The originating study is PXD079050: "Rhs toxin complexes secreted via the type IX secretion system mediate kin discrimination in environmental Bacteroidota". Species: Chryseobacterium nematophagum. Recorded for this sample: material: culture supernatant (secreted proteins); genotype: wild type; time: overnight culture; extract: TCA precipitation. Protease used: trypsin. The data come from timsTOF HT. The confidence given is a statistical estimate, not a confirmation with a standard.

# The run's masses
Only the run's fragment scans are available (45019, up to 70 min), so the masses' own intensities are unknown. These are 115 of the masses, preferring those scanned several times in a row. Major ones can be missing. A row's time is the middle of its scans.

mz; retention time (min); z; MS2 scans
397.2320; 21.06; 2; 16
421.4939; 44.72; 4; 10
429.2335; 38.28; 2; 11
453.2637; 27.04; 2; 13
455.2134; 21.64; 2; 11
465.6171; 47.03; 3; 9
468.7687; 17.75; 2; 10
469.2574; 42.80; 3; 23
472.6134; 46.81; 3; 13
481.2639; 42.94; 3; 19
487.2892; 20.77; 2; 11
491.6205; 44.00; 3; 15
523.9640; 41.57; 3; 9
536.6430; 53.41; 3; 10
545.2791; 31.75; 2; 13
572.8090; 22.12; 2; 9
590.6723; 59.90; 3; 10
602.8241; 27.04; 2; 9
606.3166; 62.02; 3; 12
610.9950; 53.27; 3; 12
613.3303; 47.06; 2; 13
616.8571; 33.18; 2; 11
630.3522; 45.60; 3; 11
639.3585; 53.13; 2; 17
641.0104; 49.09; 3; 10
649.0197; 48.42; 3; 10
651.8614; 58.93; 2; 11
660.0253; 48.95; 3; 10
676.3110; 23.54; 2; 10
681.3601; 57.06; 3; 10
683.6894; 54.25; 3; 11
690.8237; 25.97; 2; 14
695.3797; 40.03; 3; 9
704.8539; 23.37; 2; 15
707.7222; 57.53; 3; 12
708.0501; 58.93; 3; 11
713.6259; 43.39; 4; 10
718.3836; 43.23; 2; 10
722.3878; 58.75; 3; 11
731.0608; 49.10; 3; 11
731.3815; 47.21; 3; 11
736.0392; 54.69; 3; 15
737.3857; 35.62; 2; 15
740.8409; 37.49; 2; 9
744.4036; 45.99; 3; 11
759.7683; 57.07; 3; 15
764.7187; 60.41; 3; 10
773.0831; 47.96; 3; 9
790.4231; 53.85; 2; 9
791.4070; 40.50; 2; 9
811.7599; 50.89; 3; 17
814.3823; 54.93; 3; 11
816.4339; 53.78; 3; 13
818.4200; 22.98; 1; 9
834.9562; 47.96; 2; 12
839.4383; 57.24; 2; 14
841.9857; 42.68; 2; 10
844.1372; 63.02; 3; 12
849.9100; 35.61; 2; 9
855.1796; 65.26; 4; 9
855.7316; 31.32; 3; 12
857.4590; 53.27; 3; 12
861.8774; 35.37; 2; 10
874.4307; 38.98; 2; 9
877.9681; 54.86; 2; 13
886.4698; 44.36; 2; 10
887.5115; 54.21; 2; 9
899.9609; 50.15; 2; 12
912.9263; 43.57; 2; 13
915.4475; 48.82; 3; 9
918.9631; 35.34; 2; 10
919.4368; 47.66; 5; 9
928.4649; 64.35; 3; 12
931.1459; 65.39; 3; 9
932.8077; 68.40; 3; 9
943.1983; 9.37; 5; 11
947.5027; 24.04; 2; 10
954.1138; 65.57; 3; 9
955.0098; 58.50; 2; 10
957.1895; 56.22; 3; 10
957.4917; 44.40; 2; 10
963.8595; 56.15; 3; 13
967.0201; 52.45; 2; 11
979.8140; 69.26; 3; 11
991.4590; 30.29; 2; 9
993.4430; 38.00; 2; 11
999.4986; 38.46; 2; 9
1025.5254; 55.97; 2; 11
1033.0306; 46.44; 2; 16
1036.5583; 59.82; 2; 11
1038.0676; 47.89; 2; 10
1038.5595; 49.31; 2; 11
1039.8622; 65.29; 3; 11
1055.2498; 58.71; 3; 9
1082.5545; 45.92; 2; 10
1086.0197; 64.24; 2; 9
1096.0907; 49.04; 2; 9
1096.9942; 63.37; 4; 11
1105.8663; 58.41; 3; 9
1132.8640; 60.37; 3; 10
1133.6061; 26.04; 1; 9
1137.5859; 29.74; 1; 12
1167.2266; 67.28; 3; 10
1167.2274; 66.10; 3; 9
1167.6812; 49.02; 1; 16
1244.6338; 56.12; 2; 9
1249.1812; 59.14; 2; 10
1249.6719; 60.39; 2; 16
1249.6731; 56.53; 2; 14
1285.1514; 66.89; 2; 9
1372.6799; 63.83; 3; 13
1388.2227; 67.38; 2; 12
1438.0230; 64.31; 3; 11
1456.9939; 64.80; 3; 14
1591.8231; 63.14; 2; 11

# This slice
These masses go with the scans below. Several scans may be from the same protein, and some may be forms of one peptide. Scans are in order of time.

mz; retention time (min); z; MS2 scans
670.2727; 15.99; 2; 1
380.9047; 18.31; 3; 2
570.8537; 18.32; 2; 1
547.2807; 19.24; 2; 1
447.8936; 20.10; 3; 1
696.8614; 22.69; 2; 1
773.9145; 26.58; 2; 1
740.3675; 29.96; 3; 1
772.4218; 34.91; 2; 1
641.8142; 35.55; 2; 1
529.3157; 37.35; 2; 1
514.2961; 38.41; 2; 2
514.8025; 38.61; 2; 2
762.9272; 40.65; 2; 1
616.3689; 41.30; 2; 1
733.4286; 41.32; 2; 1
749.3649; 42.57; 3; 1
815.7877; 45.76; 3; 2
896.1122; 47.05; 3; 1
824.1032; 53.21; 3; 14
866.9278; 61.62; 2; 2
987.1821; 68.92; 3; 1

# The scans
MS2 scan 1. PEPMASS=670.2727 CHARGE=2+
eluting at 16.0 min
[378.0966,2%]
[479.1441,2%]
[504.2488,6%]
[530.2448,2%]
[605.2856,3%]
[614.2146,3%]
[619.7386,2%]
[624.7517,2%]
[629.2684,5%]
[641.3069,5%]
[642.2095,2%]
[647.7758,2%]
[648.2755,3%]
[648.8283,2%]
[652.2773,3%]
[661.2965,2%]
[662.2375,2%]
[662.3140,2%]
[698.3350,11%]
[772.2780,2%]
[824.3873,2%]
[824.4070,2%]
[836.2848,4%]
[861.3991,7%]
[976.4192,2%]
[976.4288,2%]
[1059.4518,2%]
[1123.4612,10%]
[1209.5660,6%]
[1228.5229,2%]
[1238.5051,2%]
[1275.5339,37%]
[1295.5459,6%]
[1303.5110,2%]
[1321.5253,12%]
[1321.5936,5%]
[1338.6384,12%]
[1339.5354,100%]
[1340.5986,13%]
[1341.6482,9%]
Matched peaks: 504.2488 = y6, 641.3069 = y7 +H, 698.3350 = y8 +G, 861.3991 = y9 +Y, 976.4192 = y10 +D, 1123.4612 = y11 +M[+15.9949], 1238.5051 = y12 +D, 619.7386 = y12(2+), 479.1441 = b4, 642.2095 = b5 +Y, 836.2848 = b7 +GH, 614.2146 = a5, 1339.5354 = p
Best candidate: TDM[+15.9949]DYGHGGASGR [0.99]

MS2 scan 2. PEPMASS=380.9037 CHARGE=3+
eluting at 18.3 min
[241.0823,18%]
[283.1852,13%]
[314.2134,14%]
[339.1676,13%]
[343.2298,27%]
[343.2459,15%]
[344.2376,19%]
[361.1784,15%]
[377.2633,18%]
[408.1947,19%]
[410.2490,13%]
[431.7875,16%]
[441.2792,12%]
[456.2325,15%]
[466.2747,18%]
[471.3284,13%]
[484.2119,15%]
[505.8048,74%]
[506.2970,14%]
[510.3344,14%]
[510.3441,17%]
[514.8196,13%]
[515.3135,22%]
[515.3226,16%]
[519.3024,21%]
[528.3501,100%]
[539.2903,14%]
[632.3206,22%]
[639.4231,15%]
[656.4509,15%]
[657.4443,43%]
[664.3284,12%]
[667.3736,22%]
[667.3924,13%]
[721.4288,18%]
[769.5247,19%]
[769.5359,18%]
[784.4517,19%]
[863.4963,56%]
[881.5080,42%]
Matched peaks: 343.2298 = y3 +PVK, 471.3284 = y4 +K, 528.3501 = y5 +G, 656.4509 = y6 +K, 769.5247 = y7 +L, 639.4231 = y6-NH3, 441.2792 = y8-NH3(2+), 505.8048 = y9-NH3(2+)
Best candidate: IEELKGKPVK [0.98]

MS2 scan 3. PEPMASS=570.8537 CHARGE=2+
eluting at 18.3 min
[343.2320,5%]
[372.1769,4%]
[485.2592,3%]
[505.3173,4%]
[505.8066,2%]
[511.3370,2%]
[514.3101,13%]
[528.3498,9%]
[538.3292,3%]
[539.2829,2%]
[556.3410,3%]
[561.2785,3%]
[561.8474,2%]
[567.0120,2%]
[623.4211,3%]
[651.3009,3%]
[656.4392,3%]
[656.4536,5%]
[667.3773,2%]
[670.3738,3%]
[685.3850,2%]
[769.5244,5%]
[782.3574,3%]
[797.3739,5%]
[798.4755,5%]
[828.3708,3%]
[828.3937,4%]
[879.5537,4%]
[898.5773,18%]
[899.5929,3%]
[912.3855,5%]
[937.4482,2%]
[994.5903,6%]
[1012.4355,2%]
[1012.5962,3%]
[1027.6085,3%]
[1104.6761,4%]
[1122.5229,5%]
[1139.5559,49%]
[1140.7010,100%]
Same neutral mass as scan 2, in a different charge state and at about the same time. Shared peaks include that scan's y3, y5, y6 and y7.
Matched peaks: 343.2320 = y3 +PVK, 528.3498 = y5 +GK, 656.4392 = y6 +K, 769.5244 = y7 +L, 898.5773 = y8 +E, 1027.6085 = y9 +E, 514.3101 = y9(2+), 372.1769 = b3 +IEE, 485.2592 = b4 +L, 670.3738 = b6 +KG, 798.4755 = b7 +K, 994.5903 = b9 +PV, 505.8066 = y9-NH3(2+), 561.8474 = p-H2O(2+), 1140.7010 = p
Best candidate: IEELKGKPVK [0.99]

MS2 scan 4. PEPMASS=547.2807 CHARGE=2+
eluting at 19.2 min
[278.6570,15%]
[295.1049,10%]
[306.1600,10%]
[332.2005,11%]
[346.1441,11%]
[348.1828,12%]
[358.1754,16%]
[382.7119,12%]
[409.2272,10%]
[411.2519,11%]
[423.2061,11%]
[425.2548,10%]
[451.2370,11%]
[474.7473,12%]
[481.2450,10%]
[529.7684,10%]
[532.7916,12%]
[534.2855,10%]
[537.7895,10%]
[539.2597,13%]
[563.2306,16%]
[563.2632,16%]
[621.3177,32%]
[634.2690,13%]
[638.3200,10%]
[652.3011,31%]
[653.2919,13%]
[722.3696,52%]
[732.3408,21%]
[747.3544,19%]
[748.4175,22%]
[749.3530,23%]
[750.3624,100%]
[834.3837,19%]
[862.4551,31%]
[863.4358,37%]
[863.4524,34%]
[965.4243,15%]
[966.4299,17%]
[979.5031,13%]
Matched peaks: 348.1828 = y3 +SNK, 534.2855 = y5 +SV, 621.3177 = y6 +S, 722.3696 = y7 +T, 979.5031 = y10 +GSL, 409.2272 = y8-H2O(2+), 481.2450 = y10-H2O(2+)
Best candidate: NGSLTSSVSNK [0.99]

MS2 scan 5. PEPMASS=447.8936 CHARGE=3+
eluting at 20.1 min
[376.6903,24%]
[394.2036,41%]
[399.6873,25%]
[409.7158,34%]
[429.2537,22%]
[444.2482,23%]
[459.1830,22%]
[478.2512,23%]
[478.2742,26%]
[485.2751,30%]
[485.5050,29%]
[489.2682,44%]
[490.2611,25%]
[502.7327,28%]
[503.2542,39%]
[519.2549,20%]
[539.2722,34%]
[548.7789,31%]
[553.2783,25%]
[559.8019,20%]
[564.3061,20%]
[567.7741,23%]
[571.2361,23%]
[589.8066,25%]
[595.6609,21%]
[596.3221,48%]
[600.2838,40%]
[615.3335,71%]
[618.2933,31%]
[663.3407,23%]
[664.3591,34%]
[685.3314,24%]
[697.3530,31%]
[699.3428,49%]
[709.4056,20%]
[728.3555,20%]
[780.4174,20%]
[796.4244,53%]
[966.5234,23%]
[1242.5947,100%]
Matched peaks: 478.2742 = y4, 615.3335 = y5 +H, 376.6903 = y6(2+) +H, 966.5234 = y8 +TI, 1242.5947 = y10 +M[+15.9949]E, 539.2722 = y9-H2O(2+), 459.1830 = b4-H2O
Best candidate: VM[+15.9949]ETIHHPFSK [0.99]

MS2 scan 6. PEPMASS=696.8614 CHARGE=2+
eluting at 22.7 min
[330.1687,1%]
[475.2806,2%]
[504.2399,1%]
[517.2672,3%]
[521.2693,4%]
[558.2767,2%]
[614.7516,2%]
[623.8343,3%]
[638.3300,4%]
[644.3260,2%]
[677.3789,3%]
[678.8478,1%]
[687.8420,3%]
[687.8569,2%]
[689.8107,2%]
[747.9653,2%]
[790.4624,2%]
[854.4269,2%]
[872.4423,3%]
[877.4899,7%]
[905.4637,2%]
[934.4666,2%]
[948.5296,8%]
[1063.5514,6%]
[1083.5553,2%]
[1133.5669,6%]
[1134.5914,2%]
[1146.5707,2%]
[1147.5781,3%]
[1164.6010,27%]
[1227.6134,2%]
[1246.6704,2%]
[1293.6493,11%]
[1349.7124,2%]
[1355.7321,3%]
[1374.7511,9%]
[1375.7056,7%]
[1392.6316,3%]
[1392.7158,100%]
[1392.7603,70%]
Matched peaks: 521.2693 = y4, 677.3789 = y5 +R, 790.4624 = y6 +L, 877.4899 = y7 +S, 948.5296 = y8 +A, 1063.5514 = y9 +D, 1164.6010 = y10 +T, 1293.6493 = y11 +E, 330.1687 = b3 +VET, 872.4423 = b8, 1083.5553 = b10 +PN, 504.2399 = y4-NH3, 1146.5707 = y10-H2O, 1147.5781 = y10-NH3, 638.3300 = y11-H2O(2+), 854.4269 = b8-H2O, 687.8569 = p-H2O(2+), 1392.7158 = p
Best candidate: VETDASLRPNYK [0.99]

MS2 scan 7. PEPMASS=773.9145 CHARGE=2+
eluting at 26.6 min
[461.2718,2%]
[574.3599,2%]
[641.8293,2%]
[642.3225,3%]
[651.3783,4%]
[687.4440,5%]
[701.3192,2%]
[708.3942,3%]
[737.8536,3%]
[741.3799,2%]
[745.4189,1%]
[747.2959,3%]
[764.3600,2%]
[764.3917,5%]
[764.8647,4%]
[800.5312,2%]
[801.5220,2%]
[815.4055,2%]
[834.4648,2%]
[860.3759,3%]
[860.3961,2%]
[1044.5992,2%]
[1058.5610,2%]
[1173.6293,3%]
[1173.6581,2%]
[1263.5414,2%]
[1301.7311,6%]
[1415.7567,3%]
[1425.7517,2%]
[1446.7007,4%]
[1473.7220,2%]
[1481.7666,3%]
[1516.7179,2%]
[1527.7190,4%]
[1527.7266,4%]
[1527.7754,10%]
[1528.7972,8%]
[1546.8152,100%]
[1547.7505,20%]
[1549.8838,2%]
Matched peaks: 461.2718 = y4, 574.3599 = y5 +L, 687.4440 = y6 +L, 800.5312 = y7 +I, 1044.5992 = y9 +ED, 1173.6293 = y10 +E, 1301.7311 = y11 +K, 651.3783 = y11(2+), 1415.7567 = y12 +N, 708.3942 = y12(2+), 747.2959 = b6, 860.3759 = b7 +I, 1546.8152 = p
Best candidate: MNKEEDILLKEGK [0.99]

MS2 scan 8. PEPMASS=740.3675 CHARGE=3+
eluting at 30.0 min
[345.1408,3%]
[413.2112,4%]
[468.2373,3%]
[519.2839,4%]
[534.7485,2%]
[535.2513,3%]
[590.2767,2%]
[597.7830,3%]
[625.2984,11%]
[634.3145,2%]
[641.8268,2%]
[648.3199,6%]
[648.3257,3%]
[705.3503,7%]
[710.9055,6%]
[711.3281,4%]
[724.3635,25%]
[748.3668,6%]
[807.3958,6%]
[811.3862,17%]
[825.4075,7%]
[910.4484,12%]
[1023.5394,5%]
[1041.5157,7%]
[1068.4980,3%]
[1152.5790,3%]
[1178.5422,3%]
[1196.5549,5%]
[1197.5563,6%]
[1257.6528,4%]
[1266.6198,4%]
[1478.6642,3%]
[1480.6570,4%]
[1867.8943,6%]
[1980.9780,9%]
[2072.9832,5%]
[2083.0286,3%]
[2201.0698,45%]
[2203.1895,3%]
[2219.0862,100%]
Matched peaks: 519.2839 = y4, 648.3199 = y5 +E, 811.3862 = y6 +Y, 910.4484 = y7 +V, 1023.5394 = y8 +L, 1266.6198 = y10 +DQ, 748.3668 = y12(2+) +TQ, 1867.8943 = y16, 1980.9780 = y17 +L, 1041.5157 = y18(2+) +T, 625.2984 = b6, 724.3635 = b7 +V, 825.4075 = b8 +T, 413.2112 = b8(2+), 1068.4980 = b10 +QD, 534.7485 = b10(2+), 1196.5549 = b11 +Q, 2072.9832 = b18, 807.3958 = b8-H2O, 468.2373 = b9-H2O(2+), 1178.5422 = b11-H2O, 590.2767 = b11-NH3(2+), 2219.0862 = p, 345.1408 = int. TQD, 1197.5563 = b11 M+1
Best candidate: HTLGTDVTQDQLVYEEKDK [0.99]

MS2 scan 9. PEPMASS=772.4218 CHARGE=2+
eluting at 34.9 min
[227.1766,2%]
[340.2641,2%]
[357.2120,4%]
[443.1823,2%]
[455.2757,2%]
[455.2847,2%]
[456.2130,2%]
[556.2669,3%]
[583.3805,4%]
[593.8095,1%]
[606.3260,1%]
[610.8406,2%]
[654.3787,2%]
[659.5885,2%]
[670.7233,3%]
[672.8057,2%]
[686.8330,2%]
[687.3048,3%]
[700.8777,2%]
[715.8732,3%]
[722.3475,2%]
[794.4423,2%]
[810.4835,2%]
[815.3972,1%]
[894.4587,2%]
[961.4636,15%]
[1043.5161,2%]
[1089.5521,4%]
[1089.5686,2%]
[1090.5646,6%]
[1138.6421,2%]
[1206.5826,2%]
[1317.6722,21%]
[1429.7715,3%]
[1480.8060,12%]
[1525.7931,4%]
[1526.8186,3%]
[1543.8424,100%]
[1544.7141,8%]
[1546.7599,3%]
Matched peaks: 606.3260 = y5, 961.4636 = y8 +PEE, 1089.5686 = y9 +K, 1317.6722 = y11 +LD, 715.8732 = y12(2+) +I, 227.1766 = b2 +LI, 340.2641 = b3 +L, 455.2847 = b4 +D, 583.3805 = b5 +K, 1138.6421 = b10, 1543.8424 = p, 357.2120 = int. LDK, 687.3048 = int. PEESLM
Best candidate: LILDKPEESLMQK [0.99]

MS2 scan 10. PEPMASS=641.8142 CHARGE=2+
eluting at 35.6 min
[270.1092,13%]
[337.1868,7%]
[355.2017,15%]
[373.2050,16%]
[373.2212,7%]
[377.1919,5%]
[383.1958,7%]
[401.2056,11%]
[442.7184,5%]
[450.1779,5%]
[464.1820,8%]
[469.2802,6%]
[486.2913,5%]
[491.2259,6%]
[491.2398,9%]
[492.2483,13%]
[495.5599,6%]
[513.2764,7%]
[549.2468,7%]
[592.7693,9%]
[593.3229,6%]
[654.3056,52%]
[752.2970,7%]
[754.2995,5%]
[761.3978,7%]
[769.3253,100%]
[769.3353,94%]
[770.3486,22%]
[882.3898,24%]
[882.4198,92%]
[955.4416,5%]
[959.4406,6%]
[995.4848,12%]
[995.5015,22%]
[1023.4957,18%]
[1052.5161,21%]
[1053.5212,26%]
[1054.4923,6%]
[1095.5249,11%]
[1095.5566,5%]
Matched peaks: 377.1919 = y3 +AMR, 491.2398 = y4 +N, 654.3056 = y5 +Y, 769.3253 = y6 +D, 882.4198 = y7 +I, 995.5015 = y8 +L, 1052.5161 = y9 +G, 401.2056 = b4, 752.2970 = y6-NH3, 270.1092 = b3-H2O, 383.1958 = b4-H2O, 959.4406 = b9-H2O, 464.1820 = int. DYNA, 1053.5212 = y9 M+1
Best candidate: ETGLIDYNAMR [0.99]

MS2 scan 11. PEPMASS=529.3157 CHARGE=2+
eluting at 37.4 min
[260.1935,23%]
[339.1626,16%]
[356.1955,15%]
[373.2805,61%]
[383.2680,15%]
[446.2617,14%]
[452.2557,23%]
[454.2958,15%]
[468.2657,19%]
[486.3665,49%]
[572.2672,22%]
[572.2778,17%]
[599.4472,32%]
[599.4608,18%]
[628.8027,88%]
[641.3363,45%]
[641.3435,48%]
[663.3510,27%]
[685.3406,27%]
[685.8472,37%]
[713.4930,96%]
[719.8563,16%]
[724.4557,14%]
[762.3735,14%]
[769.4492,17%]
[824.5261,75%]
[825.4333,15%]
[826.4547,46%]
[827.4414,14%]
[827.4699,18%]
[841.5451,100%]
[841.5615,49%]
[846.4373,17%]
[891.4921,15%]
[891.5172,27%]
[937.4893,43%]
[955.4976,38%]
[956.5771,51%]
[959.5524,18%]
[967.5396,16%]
Matched peaks: 260.1935 = y2 +LK, 373.2805 = y3 +L, 486.3665 = y4 +I, 599.4472 = y5 +I, 713.4930 = y6 +N, 841.5451 = y7 +Q, 956.5771 = y8 +D, 572.2672 = b5, 685.3406 = b6 +I, 824.5261 = y7-NH3, 356.1955 = int. QNI
Best candidate: TDQNIILLK [0.99]

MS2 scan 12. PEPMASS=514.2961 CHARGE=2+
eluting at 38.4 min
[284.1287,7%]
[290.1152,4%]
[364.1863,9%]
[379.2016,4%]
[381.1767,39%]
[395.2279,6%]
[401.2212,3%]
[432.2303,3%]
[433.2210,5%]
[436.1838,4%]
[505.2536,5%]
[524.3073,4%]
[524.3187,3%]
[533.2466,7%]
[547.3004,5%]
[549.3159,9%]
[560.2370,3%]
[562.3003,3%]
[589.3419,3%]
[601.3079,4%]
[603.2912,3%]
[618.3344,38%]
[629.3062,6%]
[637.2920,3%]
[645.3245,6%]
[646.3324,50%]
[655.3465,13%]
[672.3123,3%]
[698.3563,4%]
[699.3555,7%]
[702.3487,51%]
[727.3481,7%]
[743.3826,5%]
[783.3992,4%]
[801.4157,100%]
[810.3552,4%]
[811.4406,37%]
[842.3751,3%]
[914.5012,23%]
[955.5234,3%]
Matched peaks: 395.2279 = y3 +FTK, 645.3245 = y5 +SY, 702.3487 = y6 +G, 801.4157 = y7 +V, 914.5012 = y8 +L, 783.3992 = y7-H2O
Best candidate: ILVGSYFTK [0.99]

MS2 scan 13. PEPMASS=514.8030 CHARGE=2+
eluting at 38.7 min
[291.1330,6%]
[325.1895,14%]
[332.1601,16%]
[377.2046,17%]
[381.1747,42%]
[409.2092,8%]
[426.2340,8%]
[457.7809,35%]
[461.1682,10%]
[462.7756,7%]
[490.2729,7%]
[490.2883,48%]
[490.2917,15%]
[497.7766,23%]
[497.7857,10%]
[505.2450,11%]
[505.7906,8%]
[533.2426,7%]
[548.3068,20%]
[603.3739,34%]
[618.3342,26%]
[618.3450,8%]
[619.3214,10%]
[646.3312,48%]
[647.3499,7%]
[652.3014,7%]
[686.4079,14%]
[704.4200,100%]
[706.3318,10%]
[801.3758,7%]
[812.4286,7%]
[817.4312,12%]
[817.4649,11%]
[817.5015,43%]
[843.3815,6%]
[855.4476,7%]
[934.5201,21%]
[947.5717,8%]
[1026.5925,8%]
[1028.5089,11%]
Matched peaks: 377.2046 = y3 +TEK, 490.2883 = y4 +L, 603.3739 = y5 +L, 704.4200 = y6 +T, 817.5015 = y7 +I, 457.7809 = y8(2+) +P, 325.1895 = b3 +NPI, 426.2340 = b4 +T, 686.4079 = y6-H2O, 409.2092 = b4-NH3, 505.7906 = p-H2O(2+)
Best candidate: NPITLLTEK [0.99]

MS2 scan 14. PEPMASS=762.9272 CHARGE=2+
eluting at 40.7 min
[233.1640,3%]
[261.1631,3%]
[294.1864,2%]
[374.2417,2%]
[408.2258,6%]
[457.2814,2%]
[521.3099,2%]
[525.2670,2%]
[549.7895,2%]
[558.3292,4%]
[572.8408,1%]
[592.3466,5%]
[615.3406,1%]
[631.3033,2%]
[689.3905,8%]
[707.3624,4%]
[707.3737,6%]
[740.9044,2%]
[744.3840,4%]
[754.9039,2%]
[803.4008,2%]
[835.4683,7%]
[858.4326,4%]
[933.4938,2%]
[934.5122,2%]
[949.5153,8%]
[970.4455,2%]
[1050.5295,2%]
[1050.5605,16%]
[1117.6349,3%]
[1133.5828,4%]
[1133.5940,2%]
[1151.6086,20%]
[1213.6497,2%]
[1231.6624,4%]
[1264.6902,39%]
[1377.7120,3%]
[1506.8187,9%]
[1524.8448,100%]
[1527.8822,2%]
Matched peaks: 294.1864 = y2 +FK, 408.2258 = y3 +N, 521.3099 = y4 +L, 592.3466 = y5 +A, 707.3737 = y6 +D, 835.4683 = y7 +K, 949.5153 = y8 +N, 1050.5605 = y9 +T, 1151.6086 = y10 +T, 1264.6902 = y11 +I, 689.3905 = y12(2+) +L, 261.1631 = b2 +FL, 374.2417 = b3 +I, 933.4938 = b8, 1117.6349 = b10 +AL, 1231.6624 = b11 +N, 1133.5940 = y10-H2O, 457.2814 = b4-H2O, 558.3292 = b5-H2O, 1213.6497 = b11-H2O, 233.1640 = a2, 1524.8448 = p
Best candidate: FLITTNKDALNFK [0.99]

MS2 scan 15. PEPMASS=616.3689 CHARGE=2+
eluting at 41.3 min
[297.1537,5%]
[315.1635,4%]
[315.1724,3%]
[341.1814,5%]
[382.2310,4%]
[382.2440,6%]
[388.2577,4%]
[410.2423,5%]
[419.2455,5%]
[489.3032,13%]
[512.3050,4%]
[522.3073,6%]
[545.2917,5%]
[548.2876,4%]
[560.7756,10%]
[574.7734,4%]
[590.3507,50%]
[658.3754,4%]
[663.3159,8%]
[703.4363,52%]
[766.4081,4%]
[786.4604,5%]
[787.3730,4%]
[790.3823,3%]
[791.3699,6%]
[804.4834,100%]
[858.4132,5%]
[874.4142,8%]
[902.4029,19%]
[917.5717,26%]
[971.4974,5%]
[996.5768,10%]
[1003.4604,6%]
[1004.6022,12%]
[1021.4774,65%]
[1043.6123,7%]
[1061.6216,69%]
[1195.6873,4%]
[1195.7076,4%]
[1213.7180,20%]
Matched peaks: 388.2577 = y3 +QLK, 489.3032 = y4 +T, 590.3507 = y5 +T, 703.4363 = y6 +L, 804.4834 = y7 +T, 917.5717 = y8 +L, 1004.6022 = y9 +S, 1061.6216 = y10 +G, 315.1635 = b4, 1043.6123 = y10-H2O, 522.3073 = y10-H2O(2+), 297.1537 = b4-H2O, 410.2423 = b5-H2O
Best candidate: GIGSLTLTTQLK [0.99]

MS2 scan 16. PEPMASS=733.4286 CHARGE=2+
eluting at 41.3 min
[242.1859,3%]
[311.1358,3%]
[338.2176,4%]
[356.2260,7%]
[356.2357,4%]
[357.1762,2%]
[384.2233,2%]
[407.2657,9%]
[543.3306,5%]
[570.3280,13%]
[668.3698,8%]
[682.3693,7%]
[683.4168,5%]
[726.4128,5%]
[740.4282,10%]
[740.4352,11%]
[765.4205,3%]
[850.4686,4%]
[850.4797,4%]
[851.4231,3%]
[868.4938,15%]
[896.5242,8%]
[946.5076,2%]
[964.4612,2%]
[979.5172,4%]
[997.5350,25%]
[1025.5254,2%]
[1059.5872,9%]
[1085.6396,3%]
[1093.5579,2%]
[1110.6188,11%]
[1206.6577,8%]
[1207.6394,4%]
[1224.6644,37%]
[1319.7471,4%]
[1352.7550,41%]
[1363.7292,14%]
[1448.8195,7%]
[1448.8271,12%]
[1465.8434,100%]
Matched peaks: 407.2657 = y3 +FLK, 570.3280 = y4 +Y, 683.4168 = y5 +I, 740.4352 = y6 +G, 868.4938 = y7 +Q, 997.5350 = y8 +E, 1110.6188 = y9 +L, 1224.6644 = y10 +N, 1352.7550 = y11 +K, 242.1859 = b2 +IK, 356.2260 = b3 +N, 726.4128 = b6 +LEQ, 896.5242 = b8 +GI, 1059.5872 = b9 +Y, 1206.6577 = b10 +F, 1319.7471 = b11 +L, 979.5172 = y8-H2O, 1207.6394 = y10-NH3, 668.3698 = y11-NH3(2+), 338.2176 = b3-H2O, 765.4205 = b7-H2O, 1465.8434 = p, 357.1762 = int. NLE
Best candidate: IKNLEQGIYFLK [0.99]

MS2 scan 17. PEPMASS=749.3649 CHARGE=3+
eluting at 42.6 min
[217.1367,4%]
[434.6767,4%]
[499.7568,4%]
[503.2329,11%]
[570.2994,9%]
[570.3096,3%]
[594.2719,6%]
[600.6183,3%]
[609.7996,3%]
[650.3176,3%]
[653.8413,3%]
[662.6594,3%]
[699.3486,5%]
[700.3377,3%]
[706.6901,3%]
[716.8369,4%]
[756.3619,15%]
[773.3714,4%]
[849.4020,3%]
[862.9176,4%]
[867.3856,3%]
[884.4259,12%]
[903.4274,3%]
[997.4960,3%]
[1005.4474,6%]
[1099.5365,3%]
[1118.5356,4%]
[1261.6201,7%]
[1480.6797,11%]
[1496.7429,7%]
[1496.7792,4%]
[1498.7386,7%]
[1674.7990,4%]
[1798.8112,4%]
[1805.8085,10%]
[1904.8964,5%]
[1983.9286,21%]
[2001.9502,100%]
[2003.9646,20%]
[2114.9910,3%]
Matched peaks: 570.2994 = y6, 699.3486 = y7 +E, 756.3619 = y8 +G, 884.4259 = y9 +Q, 997.4960 = y10 +L, 1261.6201 = y12 +YT, 773.3714 = y14(2+) +HF, 1674.7990 = y15 +E, 1805.8085 = y16 +M, 903.4274 = y16(2+), 1904.8964 = y17 +V, 2001.9502 = y18 +P, 2114.9910 = y19 +L, 867.3856 = y9-NH3, 1983.9286 = y18-H2O, 217.1367 = a2, 594.2719 = int. PVMEH
Best candidate: MLPVMEHFYTLQGEGAHTGK [0.99]

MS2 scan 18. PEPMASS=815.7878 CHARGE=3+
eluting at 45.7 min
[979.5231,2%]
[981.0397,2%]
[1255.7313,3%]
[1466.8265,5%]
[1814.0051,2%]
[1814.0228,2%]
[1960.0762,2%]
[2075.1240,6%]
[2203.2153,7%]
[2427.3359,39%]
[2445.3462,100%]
Matched peaks: -
Best candidate: no peptide assigned

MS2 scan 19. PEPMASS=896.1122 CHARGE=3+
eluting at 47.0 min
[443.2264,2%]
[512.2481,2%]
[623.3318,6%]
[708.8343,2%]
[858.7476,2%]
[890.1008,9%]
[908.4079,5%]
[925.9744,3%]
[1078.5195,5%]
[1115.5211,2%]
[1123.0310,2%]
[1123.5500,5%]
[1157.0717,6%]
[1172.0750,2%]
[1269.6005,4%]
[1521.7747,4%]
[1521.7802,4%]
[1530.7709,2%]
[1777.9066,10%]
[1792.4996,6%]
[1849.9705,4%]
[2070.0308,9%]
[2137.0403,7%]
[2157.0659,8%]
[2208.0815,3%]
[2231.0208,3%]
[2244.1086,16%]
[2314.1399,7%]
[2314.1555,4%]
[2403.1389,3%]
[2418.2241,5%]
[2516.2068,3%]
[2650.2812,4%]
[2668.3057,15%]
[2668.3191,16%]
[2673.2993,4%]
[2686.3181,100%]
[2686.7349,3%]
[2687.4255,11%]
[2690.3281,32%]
Matched peaks: 623.3318 = y11(2+), 1521.7747 = y13 +FE, 2070.0308 = y19, 2157.0659 = y20 +S, 2244.1086 = y21 +S, 2516.2068 = y24 +NSA, 443.2264 = b5, 908.4079 = b10, 512.2481 = b6-H2O, 890.1008 = p-H2O(3+), 2686.3181 = p
Best candidate: LGNSASSGYAGTVFEPINEFKGDVAR [0.90]

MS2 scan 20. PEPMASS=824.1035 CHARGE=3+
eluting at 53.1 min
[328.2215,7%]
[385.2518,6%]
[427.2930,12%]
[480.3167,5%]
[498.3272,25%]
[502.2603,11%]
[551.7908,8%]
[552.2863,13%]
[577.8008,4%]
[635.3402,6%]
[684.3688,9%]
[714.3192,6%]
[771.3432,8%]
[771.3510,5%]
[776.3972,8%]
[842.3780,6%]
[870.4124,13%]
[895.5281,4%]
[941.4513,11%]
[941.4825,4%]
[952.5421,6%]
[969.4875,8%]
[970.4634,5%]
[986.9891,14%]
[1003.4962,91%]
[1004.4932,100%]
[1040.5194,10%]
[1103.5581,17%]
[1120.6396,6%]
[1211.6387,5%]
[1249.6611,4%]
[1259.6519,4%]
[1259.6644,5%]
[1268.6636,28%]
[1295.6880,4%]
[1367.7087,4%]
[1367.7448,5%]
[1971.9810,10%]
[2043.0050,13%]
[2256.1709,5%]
Matched peaks: -
Best candidate: no peptide assigned
Several fragments fit a peptide of similar m/z: TLIVAPQTAGC[+57.0215]VGVVPMQC[+57.0215]LQVK, 3+, precursor 823.76. Ions: 328.2215 = b3, 427.2930 = b4, 498.3272 = b5, 895.5281 = b9, 952.5421 = b10, 1211.6387 = b12, 1268.6636 = b13, 1971.9810 = y18

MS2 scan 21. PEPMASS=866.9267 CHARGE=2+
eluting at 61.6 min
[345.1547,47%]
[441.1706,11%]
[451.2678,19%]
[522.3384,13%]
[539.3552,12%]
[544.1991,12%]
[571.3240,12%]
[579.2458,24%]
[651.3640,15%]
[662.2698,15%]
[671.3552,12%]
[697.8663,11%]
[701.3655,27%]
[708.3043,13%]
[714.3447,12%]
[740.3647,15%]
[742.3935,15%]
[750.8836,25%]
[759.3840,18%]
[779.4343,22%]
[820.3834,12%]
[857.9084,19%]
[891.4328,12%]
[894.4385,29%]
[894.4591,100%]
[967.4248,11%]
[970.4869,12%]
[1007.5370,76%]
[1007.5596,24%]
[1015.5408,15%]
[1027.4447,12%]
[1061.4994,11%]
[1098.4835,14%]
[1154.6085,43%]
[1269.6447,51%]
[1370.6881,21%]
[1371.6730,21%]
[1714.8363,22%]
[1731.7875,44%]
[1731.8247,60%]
Matched peaks: 522.3384 = y4, 651.3640 = y5 +E, 779.4343 = y7 +AG, 894.4591 = y8 +D, 1007.5370 = y9 +I, 1154.6085 = y10 +F, 1269.6447 = y11 +D, 1370.6881 = y12 +T, 759.3840 = y13(2+) +F, 579.2458 = b5, 345.1547 = b3-H2O, 708.3043 = b6-H2O, 857.9084 = p-H2O(2+)
Best candidate: NTFTDFIDAGEYLVK [0.99]

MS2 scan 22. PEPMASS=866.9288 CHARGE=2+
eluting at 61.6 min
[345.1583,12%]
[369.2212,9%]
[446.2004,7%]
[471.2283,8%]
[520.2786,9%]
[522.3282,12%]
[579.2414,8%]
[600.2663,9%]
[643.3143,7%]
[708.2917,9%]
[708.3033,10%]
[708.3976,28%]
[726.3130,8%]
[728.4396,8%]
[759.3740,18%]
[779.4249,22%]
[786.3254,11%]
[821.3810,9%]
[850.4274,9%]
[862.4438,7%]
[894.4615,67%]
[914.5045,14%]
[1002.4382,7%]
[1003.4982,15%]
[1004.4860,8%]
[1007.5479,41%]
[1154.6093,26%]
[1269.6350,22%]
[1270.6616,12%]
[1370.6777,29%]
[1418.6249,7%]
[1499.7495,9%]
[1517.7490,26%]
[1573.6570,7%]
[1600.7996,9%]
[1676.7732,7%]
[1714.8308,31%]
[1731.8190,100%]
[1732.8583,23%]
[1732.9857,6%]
Same precursor as scan 21 and at about the same time. The peaks in common include scan 21's y4, y7, y8, y9, y10, y11, y12 and y13(2+).
Matched peaks: 522.3282 = y4, 708.3976 = y6 +GE, 779.4249 = y7 +A, 894.4615 = y8 +D, 1007.5479 = y9 +I, 1154.6093 = y10 +F, 1269.6350 = y11 +D, 1370.6777 = y12 +T, 1517.7490 = y13 +F, 759.3740 = y13(2+), 579.2414 = b5, 726.3130 = b6 +F, 1499.7495 = y13-H2O, 1600.7996 = y14-H2O, 345.1583 = b3-H2O, 446.2004 = b4-H2O, 708.3033 = b6-H2O, 821.3810 = b7-H2O
Best candidate: NTFTDFIDAGEYLVK [0.99]

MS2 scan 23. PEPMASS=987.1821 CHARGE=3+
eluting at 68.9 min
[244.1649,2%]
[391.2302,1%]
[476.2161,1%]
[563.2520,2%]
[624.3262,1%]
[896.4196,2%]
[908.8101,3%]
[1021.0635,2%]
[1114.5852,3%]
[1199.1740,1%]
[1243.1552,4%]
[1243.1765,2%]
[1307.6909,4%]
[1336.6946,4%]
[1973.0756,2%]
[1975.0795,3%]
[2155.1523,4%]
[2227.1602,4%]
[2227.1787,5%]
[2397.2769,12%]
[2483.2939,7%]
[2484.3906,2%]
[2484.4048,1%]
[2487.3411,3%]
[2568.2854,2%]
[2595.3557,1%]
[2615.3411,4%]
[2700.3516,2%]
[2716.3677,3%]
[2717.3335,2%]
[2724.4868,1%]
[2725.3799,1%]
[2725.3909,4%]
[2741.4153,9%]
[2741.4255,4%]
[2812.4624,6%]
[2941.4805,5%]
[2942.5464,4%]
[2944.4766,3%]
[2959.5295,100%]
Matched peaks: 244.1649 = y2 +PK, 391.2302 = y3 +F, 896.4196 = y7, 1336.6946 = y11, 1021.0635 = y17(2+), 2227.1787 = y19 +AD, 2397.2769 = y21 +GL, 2741.4153 = y24 +QES, 2812.4624 = y25 +A, 476.2161 = b4, 563.2520 = b5 +S, 2716.3677 = b24, 624.3262 = y10-H2O(2+), 2595.3557 = y23-H2O, 2959.5295 = p
Best candidate: FAQESGLADHIILLDAQKLDENFFPK [0.90]

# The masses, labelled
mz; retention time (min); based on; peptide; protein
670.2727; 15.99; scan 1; TDM[+15.9949]DYGHGGASGR; Proline-specific endopeptidase (A0A3M7LB47)
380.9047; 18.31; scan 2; IEELKGKPVK; TlpA family protein disulfide reductase (A0A3M7TGV7)
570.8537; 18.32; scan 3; IEELKGKPVK; TlpA family protein disulfide reductase (A0A3M7TGV7)
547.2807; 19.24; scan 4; NGSLTSSVSNK; T9SS C-terminal target domain-containing protein (A0A3M7LBS7)
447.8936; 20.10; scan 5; VM[+15.9949]ETIHHPFSK; T9SS C-terminal target domain-containing protein (A0A3M7LBS7)
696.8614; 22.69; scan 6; VETDASLRPNYK; SPOR domain-containing protein (A0A3M7LFN8)
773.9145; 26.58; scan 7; MNKEEDILLKEGK; queE
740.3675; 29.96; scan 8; HTLGTDVTQDQLVYEEKDK; Proline-specific endopeptidase (A0A3M7LB47)
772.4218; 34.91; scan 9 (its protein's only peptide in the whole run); LILDKPEESLMQK; Uncharacterized protein (A0A3M7LFF9) (rests on one peptide)
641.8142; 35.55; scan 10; ETGLIDYNAMR; glyA
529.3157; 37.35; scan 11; TDQNIILLK; Proline-specific endopeptidase (A0A3M7LB47)
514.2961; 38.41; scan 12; ILVGSYFTK; SPOR domain-containing protein (A0A3M7LFN8)
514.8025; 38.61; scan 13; NPITLLTEK; Proline-specific endopeptidase (A0A3M7LB47)
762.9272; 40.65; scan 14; FLITTNKDALNFK; Proline-specific endopeptidase (A0A3M7LB47)
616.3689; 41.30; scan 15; GIGSLTLTTQLK; T9SS C-terminal target domain-containing protein (A0A3M7LBS7)
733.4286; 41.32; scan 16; IKNLEQGIYFLK; T9SS C-terminal target domain-containing protein (A0A3M7LBS7)
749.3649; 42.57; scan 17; MLPVMEHFYTLQGEGAHTGK; queE
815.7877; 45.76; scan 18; no label; -
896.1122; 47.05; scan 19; LGNSASSGYAGTVFEPINEFKGDVAR; T9SS C-terminal target domain-containing protein (A0A3M7LBS7)
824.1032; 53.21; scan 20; no label; -
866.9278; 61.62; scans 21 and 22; NTFTDFIDAGEYLVK; Proline-specific endopeptidase (A0A3M7LB47)
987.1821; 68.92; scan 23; FAQESGLADHIILLDAQKLDENFFPK; TlpA family protein disulfide reductase (A0A3M7TGV7)

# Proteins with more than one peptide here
- Scans 1, 8, 11, 13, 14, 21 and 22: 6 peptides of Proline-specific endopeptidase (D1632_13865, A0A3M7LB47). These scans cover residues 217-225, 229-247, 307-319, 531-545 and 665-686 of its 708 residues.
- Scans 2, 3 and 23: 2 peptides of TlpA family protein disulfide reductase (D1631_10530, A0A3M7TGV7). These scans cover residues 91-100 and 119-144 of its 186 residues.
- Scans 4, 5, 15, 16 and 19: 5 peptides of T9SS C-terminal target domain-containing protein (D1632_07300, A0A3M7LBS7). These scans cover residues 162-187, 336-358, 475-485 and 492-503 of its 514 residues.
- Scans 6 and 12: 2 peptides of SPOR domain-containing protein (D1632_02780, A0A3M7LFN8). These scans cover residues 128-148 of its 178 residues.
- Scans 7 and 17: 2 peptides of 7-carboxy-7-deazaguanine synthase (queE, A0A3M7LGA7). These scans cover residues 1-33 of its 209 residues.